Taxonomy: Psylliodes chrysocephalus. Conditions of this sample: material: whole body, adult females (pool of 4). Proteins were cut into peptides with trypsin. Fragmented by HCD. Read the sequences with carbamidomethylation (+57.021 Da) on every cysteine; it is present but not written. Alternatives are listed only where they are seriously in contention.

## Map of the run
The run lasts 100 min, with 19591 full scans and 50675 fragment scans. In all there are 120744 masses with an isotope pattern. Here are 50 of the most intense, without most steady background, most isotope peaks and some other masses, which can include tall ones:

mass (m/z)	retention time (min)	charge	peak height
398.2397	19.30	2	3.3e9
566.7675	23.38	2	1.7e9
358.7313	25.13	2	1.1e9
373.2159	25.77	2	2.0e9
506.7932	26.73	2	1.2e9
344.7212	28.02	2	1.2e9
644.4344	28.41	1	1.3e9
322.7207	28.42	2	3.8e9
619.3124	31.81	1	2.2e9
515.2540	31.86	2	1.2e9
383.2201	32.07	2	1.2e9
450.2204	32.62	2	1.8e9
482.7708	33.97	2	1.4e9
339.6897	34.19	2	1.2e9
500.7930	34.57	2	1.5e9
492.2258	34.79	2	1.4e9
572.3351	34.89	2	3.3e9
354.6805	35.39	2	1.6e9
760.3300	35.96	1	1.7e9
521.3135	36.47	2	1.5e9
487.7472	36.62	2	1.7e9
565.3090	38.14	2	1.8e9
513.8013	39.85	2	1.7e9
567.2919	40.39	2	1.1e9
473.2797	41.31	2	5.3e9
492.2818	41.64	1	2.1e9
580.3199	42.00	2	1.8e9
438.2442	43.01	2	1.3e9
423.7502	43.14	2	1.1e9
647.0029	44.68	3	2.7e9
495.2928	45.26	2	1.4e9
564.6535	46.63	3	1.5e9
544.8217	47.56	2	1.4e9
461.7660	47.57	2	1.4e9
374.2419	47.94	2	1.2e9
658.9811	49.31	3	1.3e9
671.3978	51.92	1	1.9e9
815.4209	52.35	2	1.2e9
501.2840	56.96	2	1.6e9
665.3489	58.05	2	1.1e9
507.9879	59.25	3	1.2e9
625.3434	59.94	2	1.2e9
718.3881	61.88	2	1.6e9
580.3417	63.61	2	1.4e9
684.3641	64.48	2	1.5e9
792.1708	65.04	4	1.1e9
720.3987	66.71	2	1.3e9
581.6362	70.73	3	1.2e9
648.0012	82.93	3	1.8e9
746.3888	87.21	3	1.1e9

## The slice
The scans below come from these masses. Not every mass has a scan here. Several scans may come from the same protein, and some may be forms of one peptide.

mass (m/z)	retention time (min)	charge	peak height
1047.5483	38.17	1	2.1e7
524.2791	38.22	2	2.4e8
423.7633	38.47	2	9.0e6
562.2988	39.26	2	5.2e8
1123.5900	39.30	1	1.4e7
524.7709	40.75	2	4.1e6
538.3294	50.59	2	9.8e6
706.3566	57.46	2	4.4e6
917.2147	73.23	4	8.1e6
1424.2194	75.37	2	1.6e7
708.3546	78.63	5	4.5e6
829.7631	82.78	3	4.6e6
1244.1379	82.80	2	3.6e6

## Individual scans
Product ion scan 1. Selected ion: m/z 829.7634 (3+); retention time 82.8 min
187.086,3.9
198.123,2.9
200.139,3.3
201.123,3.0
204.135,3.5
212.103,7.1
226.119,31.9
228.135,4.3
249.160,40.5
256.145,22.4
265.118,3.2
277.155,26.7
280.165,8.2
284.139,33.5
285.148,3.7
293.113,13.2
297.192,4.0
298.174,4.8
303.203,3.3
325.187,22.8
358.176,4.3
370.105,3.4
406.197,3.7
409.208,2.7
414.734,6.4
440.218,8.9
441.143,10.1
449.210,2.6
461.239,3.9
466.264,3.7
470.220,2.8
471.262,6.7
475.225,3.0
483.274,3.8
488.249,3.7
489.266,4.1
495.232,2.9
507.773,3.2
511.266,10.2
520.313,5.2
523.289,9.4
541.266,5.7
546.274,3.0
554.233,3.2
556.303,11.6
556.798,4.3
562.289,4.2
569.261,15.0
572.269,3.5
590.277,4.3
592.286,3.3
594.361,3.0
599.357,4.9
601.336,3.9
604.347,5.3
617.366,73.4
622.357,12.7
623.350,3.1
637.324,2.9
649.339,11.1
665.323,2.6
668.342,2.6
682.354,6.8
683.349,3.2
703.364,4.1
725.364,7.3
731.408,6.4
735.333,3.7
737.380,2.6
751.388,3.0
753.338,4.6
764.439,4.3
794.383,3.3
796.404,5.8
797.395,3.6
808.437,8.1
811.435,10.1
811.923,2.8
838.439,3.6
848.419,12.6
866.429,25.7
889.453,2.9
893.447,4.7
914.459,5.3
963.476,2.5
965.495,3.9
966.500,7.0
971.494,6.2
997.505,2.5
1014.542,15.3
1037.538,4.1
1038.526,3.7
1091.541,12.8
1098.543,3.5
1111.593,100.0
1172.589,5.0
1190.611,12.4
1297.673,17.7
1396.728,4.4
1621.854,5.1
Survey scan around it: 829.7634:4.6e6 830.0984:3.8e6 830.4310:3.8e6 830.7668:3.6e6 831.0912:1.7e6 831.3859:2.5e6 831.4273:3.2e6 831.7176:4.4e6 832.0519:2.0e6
Rank 1: YIYEPSLPQVWPWPNPPYIK, secure
From: Malic enzyme (PSYICH_LOCUS2611, A0A9P0CCI7)
Marked peaks: 1111.59: y9; 617.37: y5; 249.16: a2; 284.14: int WP; 226.12: int PQ; 277.16: b2; 866.43: b7; 325.19: int PQV; 256.15: int WP-28; 1297.67: y10; 1014.54: y8; 569.26: b4; 293.11: int YE; 1091.54: b9; 622.36: int PSLPQV; 848.42: b7-18; 1190.61: b10; 556.30: y9^2+; 649.34: y10^2+; 511.27: int PQVW; 811.44: y13^2+; 523.29: int PSLPQ; 440.22: b3; 280.17: int PSL-18; 212.10: int PN; 682.35: int PNPPYI; 471.26: int PPYI; 731.41: y6; 414.73: y7^2+; 541.27: a4; 520.31: y4; 1621.85: y13; 1172.59: b10-18; 298.17: int PSL; 753.34: b6; 228.14: int QV; 358.18: int PPY; 406.20: int IYE; 735.33: b6-18; 838.44: a7; 592.29: int PWPNP; 200.14: int QV-28; 507.77: y8^2+; 265.12: int YE-28; 201.12: int SL; 495.23: int PWPN; 198.12: int PQ-28; 470.22: int WPW; 963.48: b8; 997.51: y8-17

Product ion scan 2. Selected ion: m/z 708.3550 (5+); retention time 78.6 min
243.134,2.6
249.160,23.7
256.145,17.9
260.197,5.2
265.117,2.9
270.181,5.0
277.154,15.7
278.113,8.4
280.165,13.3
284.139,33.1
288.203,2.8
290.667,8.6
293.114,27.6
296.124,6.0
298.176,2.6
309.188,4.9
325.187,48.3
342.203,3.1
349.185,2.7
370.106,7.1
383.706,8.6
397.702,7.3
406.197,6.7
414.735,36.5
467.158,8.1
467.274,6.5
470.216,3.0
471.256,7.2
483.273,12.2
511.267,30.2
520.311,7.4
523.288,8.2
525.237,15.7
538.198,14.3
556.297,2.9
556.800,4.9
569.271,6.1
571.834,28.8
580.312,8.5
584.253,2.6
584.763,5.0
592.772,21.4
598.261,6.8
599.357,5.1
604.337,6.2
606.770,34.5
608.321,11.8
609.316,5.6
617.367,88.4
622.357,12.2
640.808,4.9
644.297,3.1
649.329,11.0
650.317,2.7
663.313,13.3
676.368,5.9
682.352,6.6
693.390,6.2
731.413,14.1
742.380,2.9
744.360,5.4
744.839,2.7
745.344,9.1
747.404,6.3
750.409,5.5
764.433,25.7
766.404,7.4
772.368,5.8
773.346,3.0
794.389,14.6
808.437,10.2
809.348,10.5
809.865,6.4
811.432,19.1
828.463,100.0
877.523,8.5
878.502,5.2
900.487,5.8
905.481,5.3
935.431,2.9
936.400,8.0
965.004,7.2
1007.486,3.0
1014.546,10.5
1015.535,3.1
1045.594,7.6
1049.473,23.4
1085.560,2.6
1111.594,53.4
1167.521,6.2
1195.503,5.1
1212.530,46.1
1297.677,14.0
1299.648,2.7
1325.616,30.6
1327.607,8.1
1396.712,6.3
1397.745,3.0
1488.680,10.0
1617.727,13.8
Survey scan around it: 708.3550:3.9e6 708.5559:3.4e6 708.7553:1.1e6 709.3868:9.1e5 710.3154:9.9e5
Rank 1: YIETHQYNYIYEPSLPQVWPWPNPPYIK isolated at M+2, secure
From: Malic enzyme (PSYICH_LOCUS2611, A0A9P0CCI7)
Marked peaks: 828.46: y7; 617.37: y5; 1111.59: y9; 325.19: int PQV; 1212.53: b9; 414.74: y7^2+; 606.77: b9^2+; 284.14: int WP; 1325.62: b10; 511.27: int PQVW; 293.11: int YE; 249.16: a2; 1049.47: b8; 811.43: y13^2+; 256.15: int WP-28; 525.24: b8^2+; 277.15: b2; 731.41: y6; 1297.68: y10; 1617.73: b12; 663.31: b10^2+; 280.17: int PSL-18; 622.36: int PSLPQV; 608.32: int PQVWP; 1014.55: y8; 1488.68: b11; 745.34: b11^2+ iso1; 278.11: int YN; 523.29: int PSLPQ; 520.31: y4; 598.26: b9-17^2+; 406.20: b3; 682.35: int PNPPYI; 569.27: int PNPPY; 772.37: b6; 260.20: y2; 1195.50: b9-17; 556.80: y9^2+ iso1; 309.19: y5^2+; 1015.54: y17-18^2+; 644.30: b5; 470.22: int WPW; 556.30: y9^2+; 935.43: b7; 265.12: int YE-28; 744.84: b11^2+; 243.13: int IE; 298.18: int PSL

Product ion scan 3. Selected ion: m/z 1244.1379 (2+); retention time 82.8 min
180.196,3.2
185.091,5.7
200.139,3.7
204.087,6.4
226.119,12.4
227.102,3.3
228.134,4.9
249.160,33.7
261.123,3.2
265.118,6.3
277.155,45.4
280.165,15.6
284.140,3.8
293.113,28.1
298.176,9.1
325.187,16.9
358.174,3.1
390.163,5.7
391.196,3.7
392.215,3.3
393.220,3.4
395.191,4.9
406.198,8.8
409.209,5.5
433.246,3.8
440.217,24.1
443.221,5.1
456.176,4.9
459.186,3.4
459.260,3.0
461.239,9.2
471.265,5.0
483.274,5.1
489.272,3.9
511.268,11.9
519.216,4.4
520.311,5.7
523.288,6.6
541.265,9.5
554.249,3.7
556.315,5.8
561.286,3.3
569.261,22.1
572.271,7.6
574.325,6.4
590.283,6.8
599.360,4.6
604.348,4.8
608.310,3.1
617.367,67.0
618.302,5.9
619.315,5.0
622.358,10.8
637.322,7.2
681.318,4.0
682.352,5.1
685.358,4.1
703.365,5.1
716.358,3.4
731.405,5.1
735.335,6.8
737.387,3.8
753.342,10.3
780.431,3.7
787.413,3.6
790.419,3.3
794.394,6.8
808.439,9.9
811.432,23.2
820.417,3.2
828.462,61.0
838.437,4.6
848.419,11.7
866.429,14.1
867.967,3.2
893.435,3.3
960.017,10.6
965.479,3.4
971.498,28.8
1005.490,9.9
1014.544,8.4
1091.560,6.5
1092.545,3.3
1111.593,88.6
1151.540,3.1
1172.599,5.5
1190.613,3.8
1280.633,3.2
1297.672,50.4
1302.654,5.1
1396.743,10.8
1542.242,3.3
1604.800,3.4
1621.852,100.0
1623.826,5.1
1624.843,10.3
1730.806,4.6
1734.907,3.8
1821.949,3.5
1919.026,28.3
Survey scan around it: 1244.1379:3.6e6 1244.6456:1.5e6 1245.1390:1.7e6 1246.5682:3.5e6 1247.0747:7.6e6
The same neutral mass as scan 1, in a different charge state and at about the same time. Shared peaks include scan 1's y4, y5, y6, y8, y9, y10, y13 and y13^2+.
Rank 1: YIYEPSLPQVWPWPNPPYIK, secure
From: Malic enzyme (PSYICH_LOCUS2611, A0A9P0CCI7)
Marked peaks: 1621.85: y13; 1111.59: y9; 617.37: y5; 828.46: y7; 1297.67: y10; 277.16: b2; 249.16: a2; 1919.03: y16; 293.11: int YE; 440.22: b3; 811.43: y13^2+; 569.26: b4; 325.19: int PQV; 280.17: int PSL-18; 866.43: b7; 226.12: int PQ; 511.27: int PQVW; 848.42: b7-18; 1396.74: y11; 622.36: int PSLPQV; 960.02: y16^2+; 753.34: b6; 541.27: a4; 298.18: int PSL; 406.20: int IYE; 1014.54: y8; 735.34: b6-18; 794.39: int PQVWPW; 523.29: int PSLPQ; 265.12: int YE-28; 185.09: int PS; 520.31: y4; 390.16: int YEP; 1172.60: b10-18; 682.35: int PNPPYI; 731.41: y6; 228.13: int QV; 838.44: a7; 284.14: int WP; 1190.61: b10; 200.14: int QV-28; 1821.95: y15; 1604.80: y13-17; 227.10: int EP; 867.97: y14^2+; 261.12: int PY; 1280.63: y10-17; 358.17: int PPY

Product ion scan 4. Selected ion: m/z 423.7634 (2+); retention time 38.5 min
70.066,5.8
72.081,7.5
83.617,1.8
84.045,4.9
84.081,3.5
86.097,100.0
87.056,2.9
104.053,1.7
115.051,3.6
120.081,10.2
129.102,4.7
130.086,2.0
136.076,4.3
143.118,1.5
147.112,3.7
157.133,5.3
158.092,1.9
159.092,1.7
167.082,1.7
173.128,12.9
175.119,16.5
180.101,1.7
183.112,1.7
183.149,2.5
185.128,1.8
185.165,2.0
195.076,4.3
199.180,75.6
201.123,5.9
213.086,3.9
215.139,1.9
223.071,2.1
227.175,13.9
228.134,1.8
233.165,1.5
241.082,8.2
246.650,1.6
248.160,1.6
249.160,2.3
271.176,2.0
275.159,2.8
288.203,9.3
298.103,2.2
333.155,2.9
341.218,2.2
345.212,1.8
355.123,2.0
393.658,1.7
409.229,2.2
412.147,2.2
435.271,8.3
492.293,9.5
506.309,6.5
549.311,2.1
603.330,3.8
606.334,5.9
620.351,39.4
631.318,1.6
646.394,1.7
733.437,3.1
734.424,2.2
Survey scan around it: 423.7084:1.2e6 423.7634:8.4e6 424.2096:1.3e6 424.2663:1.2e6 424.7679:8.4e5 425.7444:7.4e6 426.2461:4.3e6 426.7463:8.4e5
Rank 1: LINAFLR, secure
From: Phosphoacetylglucosamine mutase (PSYICH_LOCUS7541, A0A9P0CVJ6)
Marked peaks: 86.10: Imm-L/I; 199.18: a2; 620.35: y5; 175.12: y1; 227.18: b2; 120.08: Imm-F; 288.20: y2; 435.27: y3; 506.31: y4; 603.33: y5-17; 733.44: y6; 333.16: int NAF; 87.06: Imm-N; 341.22: b3; 271.18: y2-17; 158.09: y1-17; 228.13: int IN

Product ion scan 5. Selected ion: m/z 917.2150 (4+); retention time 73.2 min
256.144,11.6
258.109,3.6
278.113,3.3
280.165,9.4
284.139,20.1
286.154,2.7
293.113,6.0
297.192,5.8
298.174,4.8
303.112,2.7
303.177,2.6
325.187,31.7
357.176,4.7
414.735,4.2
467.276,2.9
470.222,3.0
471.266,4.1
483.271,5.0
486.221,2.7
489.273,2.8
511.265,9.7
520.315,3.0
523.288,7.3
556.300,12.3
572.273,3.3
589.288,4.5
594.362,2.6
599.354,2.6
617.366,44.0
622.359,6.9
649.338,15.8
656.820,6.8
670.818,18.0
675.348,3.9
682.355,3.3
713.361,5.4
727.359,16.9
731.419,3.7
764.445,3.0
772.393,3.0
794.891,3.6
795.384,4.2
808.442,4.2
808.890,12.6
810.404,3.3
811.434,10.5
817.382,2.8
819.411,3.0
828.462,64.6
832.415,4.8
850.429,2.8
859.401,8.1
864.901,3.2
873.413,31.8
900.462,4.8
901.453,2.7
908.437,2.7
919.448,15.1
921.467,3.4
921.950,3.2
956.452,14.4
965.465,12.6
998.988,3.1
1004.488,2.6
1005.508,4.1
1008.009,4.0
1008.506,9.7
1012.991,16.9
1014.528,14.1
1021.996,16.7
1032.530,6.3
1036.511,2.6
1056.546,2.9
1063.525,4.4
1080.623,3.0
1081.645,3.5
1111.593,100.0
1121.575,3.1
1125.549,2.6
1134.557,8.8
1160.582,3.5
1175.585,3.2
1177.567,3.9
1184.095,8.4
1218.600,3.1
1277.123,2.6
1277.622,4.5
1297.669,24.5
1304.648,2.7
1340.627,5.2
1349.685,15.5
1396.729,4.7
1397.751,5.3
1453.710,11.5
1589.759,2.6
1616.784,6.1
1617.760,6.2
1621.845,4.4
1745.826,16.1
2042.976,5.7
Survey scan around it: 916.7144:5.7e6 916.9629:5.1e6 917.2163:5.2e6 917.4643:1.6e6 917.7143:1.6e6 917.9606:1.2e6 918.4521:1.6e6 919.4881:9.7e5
Rank 1: KYIETHQYNYIYEPSLPQVWPWPNPPYIK isolated at M+2, secure
From: Malic enzyme (PSYICH_LOCUS2611, A0A9P0CCI7)
Marked peaks: 1111.59: y9; 828.46: y7; 617.37: y5; 873.41: b13^2+; 325.19: int PQV; 1297.67: y10; 284.14: int WP; 670.82: b10^2+; 727.36: b11^2+; 1012.99: b16-18^2+; 1022.00: b16^2+; 1745.83: b13; 649.34: y10^2+; 956.45: b15-18^2+; 1014.53: y8; 965.47: b15^2+; 808.89: b12^2+; 556.30: y9^2+; 256.14: int WP-28; 1453.71: b11; 811.43: y13^2+; 511.27: int PQVW; 280.17: int PSL-18; 1134.56: b18^2+; 1184.10: b19^2+; 523.29: int PSLPQ; 622.36: int PSLPQV; 1616.78: b12; 293.11: int YE; 2042.98: b16; 1340.63: b10; 298.17: int PSL; 900.46: b7; 1396.73: y11; 1277.62: b20^2+ iso1; 589.29: b9^2+; 1621.85: y13; 1063.53: b8; 414.74: y7^2+; 1177.57: b9; 731.42: y6; 278.11: int YN; 682.36: int PNPPYI; 1175.59: b19-17^2+; 864.90: b13-17^2+; 921.95: b14^2+; 772.39: b6; 470.22: int WPW; 520.32: y4; 286.15: int VW; 1125.55: b18-18^2+; 1277.12: b20^2+

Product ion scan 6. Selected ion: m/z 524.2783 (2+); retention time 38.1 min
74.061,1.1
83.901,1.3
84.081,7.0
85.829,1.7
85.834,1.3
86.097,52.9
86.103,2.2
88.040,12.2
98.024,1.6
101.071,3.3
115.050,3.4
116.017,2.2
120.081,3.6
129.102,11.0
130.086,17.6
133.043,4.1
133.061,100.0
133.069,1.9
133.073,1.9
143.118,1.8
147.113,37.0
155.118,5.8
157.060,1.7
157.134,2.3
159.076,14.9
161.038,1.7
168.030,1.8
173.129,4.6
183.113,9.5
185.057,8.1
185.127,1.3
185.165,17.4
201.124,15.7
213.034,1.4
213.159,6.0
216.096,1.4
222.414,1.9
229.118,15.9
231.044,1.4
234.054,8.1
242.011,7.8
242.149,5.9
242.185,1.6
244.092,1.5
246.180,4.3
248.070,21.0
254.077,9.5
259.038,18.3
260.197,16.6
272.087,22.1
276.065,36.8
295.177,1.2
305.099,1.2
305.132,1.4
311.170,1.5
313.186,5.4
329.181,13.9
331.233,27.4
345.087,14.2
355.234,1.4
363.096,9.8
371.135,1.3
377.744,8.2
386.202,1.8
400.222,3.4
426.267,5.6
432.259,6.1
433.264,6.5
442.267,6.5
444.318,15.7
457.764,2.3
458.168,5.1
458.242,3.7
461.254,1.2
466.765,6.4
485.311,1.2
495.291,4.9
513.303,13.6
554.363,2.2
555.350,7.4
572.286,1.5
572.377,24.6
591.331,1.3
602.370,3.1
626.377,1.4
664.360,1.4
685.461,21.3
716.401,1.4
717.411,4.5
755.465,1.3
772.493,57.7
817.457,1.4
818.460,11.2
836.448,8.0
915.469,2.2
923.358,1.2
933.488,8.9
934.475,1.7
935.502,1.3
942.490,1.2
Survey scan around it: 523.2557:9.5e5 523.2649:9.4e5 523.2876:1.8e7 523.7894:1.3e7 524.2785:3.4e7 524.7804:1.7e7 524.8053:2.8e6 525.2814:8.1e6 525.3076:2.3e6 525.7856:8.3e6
Rank 1: DCSIQIAIK, secure
From: Malic enzyme (PSYICH_LOCUS2611, A0A9P0CCI7)
Marked peaks: 772.49: y7; 86.10: Imm-L/I; 147.11: y1; 276.07: b2; 331.23: y3; 572.38: y5; 685.46: y6; 248.07: a2; 130.09: y1-17; 260.20: y2; 201.12: int SI; 444.32: y4; 345.09: b3-18; 329.18: int SIQ; 88.04: a1; 129.10: y1-18; 363.10: b3; 183.11: int SI-18; 377.74: y7-18^2+; 555.35: y5-17; 84.08: Imm-K-17; 442.27: int SIQI; 466.77: y8^2+; 242.15: int IQ; 313.19: int QIA; 458.17: b4-18; 173.13: int SI-28; 133.04: Imm-C(cam); 101.07: Imm-Q; 457.76: y8-18^2+; 157.13: int IA-28; 242.19: y2-18; 311.17: int SIQ-18; 355.23: int IQI; 755.47: y7-17; 185.13: int IA

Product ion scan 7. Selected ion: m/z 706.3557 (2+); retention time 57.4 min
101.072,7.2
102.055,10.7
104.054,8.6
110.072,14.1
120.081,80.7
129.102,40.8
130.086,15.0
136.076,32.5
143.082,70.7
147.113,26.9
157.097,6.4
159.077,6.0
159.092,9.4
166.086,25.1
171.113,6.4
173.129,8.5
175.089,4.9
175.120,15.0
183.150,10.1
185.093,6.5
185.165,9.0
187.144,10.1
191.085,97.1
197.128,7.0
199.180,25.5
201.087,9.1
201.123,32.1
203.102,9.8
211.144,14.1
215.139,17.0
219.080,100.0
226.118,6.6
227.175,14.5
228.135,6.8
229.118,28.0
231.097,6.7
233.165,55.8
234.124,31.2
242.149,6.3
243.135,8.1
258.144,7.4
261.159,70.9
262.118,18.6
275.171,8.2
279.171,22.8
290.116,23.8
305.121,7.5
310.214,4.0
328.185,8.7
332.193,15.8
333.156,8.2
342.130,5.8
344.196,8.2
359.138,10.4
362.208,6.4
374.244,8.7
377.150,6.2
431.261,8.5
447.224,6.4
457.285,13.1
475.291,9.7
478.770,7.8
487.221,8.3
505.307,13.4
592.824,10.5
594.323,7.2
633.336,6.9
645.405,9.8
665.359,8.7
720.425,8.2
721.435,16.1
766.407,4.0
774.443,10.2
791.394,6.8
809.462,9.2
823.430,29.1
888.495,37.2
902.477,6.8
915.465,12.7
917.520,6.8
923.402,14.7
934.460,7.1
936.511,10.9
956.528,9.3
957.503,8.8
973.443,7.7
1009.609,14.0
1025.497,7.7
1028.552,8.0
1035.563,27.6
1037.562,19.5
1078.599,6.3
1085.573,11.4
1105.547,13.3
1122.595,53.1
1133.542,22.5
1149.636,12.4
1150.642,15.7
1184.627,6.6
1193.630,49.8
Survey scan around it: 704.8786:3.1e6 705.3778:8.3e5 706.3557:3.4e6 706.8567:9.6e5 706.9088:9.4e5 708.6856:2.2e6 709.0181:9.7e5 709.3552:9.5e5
Rank 1: SMASFNERPIIF, secure
From: Malic enzyme (PSYICH_LOCUS2611, A0A9P0CCI7)
Marked peaks: 219.08: b2; 191.09: a2; 120.08: Imm-F; 261.16: y2-18; 1122.60: y9; 1193.63: y10; 888.50: y7; 1035.56: y8; 166.09: y1; 290.12: b3; 279.17: y2; 1133.54: b10; 262.12: a3; 923.40: b8; 1105.55: a10; 102.06: Imm-E; 359.14: b4-18; 774.44: y6; 645.41: y5; 374.24: y3-18; 104.05: Imm-M; 377.15: b4

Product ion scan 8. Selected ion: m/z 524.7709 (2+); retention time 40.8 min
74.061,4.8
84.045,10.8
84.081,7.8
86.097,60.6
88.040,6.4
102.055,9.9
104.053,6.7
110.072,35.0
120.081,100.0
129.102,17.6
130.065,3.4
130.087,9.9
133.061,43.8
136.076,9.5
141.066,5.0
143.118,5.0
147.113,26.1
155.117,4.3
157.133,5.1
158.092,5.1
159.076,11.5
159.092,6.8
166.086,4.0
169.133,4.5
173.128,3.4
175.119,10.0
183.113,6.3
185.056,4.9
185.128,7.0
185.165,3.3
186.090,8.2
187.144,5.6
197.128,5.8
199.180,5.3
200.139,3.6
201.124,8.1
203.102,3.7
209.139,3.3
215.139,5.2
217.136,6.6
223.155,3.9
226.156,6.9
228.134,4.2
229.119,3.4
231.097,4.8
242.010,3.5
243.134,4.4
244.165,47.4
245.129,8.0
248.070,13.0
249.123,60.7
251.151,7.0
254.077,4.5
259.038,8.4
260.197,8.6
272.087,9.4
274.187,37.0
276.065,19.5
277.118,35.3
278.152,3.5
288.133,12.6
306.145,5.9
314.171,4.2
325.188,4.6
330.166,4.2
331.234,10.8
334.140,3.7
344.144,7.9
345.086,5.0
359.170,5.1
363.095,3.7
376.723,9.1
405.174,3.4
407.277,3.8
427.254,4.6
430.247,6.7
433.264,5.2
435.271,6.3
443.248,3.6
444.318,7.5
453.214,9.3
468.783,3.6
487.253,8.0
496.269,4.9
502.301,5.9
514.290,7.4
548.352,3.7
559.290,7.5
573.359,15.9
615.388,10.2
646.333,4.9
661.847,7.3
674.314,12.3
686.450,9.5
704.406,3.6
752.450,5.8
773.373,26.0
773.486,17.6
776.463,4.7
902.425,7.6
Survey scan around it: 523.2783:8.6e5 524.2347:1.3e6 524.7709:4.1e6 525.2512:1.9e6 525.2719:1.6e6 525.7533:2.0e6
Against scan 6, this peptide measures about 0.99 Da heavier. Shared peaks include scan 6's b2, b3, y1, y2, y3 and y4. Moved by the same mass: scan 6's y5 to 573.36, y6 to 686.45, y7 to 773.49.
Rank 1: DCSIQ[Deamidated]IAIK, secure
From: Malic enzyme (PSYICH_LOCUS2611, A0A9P0CCI7)
Marked peaks: 86.10: Imm-L/I; 147.11: y1; 276.07: b2; 773.49: y7; 129.10: y1-18; 573.36: y5; 248.07: a2; 331.23: y3; 130.09: y1-17; 686.45: y6; 260.20: y2; 84.08: Imm-K-17; 902.43: b8; 444.32: y4; 88.04: a1; 345.09: b3-18; 427.25: int IQ[Deamidated]IA; 330.17: int SIQ[Deamidated]; 314.17: int Q[Deamidated]IA; 363.10: b3; 443.25: int SIQ[Deamidated]I

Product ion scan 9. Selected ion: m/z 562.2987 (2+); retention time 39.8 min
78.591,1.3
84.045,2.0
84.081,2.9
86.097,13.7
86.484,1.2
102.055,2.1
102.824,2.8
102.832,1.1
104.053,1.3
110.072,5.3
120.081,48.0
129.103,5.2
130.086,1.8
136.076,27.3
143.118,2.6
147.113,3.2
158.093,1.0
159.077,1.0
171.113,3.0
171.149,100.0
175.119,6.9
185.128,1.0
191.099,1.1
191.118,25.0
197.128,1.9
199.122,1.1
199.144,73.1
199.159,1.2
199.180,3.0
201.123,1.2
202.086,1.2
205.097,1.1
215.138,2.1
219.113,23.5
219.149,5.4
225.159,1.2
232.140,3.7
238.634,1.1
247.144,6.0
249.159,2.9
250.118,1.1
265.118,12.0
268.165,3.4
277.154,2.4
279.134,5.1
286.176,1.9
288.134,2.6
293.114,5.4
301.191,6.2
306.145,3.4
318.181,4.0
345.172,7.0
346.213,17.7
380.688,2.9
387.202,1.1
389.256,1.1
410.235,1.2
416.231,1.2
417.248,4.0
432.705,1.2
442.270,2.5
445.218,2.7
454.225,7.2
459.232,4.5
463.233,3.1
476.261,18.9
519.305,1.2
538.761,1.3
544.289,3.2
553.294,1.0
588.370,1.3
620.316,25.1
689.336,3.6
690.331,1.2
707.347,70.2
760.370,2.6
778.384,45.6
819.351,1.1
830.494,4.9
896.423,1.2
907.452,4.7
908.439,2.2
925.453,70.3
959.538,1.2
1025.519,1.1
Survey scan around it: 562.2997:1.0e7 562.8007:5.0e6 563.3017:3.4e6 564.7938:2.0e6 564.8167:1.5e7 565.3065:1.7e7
Rank 1: VVFASGSPFGR, secure
From: Malic enzyme (PSYICH_LOCUS2611, A0A9P0CCI7)
Marked peaks: 171.15: a2; 199.14: b2; 925.45: y9; 707.35: y7; 120.08: Imm-F; 778.38: y8; 620.32: y6; 191.12: int FA-28; 219.11: int FA; 476.26: y4; 346.21: b3; 454.23: y9-18^2+; 345.17: y7-18^2+; 175.12: y1; 247.14: int VF; 219.15: int VF-28; 459.23: y4-17; 318.18: int VFA; 417.25: b4; 232.14: y2; 689.34: y7-18; 306.15: int FAS; 463.23: y9^2+; 380.69: y8-18^2+; 288.13: int FAS-18; 760.37: y8-18; 205.10: int FG; 389.26: a4; 159.08: int AS; 553.29: precursor-18^2+; 158.09: y1-17

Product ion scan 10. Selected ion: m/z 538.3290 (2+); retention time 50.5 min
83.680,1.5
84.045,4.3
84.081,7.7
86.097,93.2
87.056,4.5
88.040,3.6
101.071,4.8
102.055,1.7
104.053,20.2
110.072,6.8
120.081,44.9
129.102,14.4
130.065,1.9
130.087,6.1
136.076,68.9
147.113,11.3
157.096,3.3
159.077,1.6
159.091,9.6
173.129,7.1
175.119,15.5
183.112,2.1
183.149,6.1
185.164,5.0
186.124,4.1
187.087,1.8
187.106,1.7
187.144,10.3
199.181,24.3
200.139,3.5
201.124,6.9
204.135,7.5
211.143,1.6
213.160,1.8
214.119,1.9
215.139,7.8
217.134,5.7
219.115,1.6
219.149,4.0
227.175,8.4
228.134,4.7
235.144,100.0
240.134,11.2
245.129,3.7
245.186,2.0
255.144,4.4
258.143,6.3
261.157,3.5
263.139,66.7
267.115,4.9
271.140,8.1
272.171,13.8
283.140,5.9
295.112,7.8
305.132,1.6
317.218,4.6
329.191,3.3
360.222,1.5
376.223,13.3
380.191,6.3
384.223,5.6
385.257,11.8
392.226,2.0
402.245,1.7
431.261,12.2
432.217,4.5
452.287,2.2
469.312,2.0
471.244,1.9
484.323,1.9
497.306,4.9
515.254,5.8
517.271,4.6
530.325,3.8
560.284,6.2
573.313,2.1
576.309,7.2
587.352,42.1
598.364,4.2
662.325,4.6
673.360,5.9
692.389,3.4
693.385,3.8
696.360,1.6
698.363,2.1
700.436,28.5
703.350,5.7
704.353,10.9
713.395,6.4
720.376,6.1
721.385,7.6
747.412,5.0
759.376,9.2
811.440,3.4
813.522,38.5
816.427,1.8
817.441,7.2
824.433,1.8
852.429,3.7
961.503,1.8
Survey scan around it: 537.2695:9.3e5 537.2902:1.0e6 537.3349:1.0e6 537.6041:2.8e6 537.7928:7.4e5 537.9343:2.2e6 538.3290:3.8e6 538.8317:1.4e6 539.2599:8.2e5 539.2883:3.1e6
Rank 1: YVIIGVNLGK, secure
From: Dihydroorotate dehydrogenase (quinone), mitochondrial (PSYICH_LOCUS7770, A0A9P0CXU7)
Marked peaks: 235.14: a2; 86.10: Imm-L/I; 136.08: Imm-Y; 263.14: b2; 587.35: y6; 813.52: y8; 700.44: y7; 199.18: int II-28; 129.10: y1-18; 376.22: b3; 431.26: y4; 147.11: y1; 227.18: int II; 271.14: int GVN; 84.08: Imm-K-17; 204.14: y2; 130.09: y1-17; 384.22: int IGVN; 185.16: int VI-28; 228.13: int NL; 317.22: y3; 87.06: Imm-N; 186.12: y2-18; 530.33: y5; 245.13: b2-18; 200.14: int NL-28; 157.10: int GV; 214.12: int VN; 213.16: int VI; 187.11: y2-17

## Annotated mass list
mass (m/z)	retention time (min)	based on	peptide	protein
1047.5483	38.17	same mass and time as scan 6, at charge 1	DCSIQIAIK	Malic enzyme (A0A9P0CCI7)
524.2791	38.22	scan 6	DCSIQIAIK	Malic enzyme (A0A9P0CCI7)
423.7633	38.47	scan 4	LINAFLR	Phosphoacetylglucosamine mutase (A0A9P0CVJ6)
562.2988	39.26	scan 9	VVFASGSPFGR	Malic enzyme (A0A9P0CCI7)
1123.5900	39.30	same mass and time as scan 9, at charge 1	VVFASGSPFGR	Malic enzyme (A0A9P0CCI7)
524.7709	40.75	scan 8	DCSIQ[Deamidated]IAIK	Malic enzyme (A0A9P0CCI7)
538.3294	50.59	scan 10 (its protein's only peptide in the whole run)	YVIIGVNLGK	Dihydroorotate dehydrogenase (quinone), mitochondrial (A0A9P0CXU7) (rests on one peptide)
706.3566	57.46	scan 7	SMASFNERPIIF	Malic enzyme (A0A9P0CCI7)
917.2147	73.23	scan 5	KYIETHQYNYIYEPSLPQVWPWPNPPYIK isolated at M+2	Malic enzyme (A0A9P0CCI7)
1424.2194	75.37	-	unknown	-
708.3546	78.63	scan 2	YIETHQYNYIYEPSLPQVWPWPNPPYIK isolated at M+2	Malic enzyme (A0A9P0CCI7)
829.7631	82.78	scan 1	YIYEPSLPQVWPWPNPPYIK	Malic enzyme (A0A9P0CCI7)
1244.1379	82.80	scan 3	YIYEPSLPQVWPWPNPPYIK	Malic enzyme (A0A9P0CCI7)

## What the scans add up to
- Scans 1, 2, 3, 5, 6, 7, 8 and 9: 6 peptides of Malic enzyme (PSYICH_LOCUS2611, A0A9P0CCI7). These scans cover residues 430-441, 465-475, 544-552 and 574-602 of its 613 residues.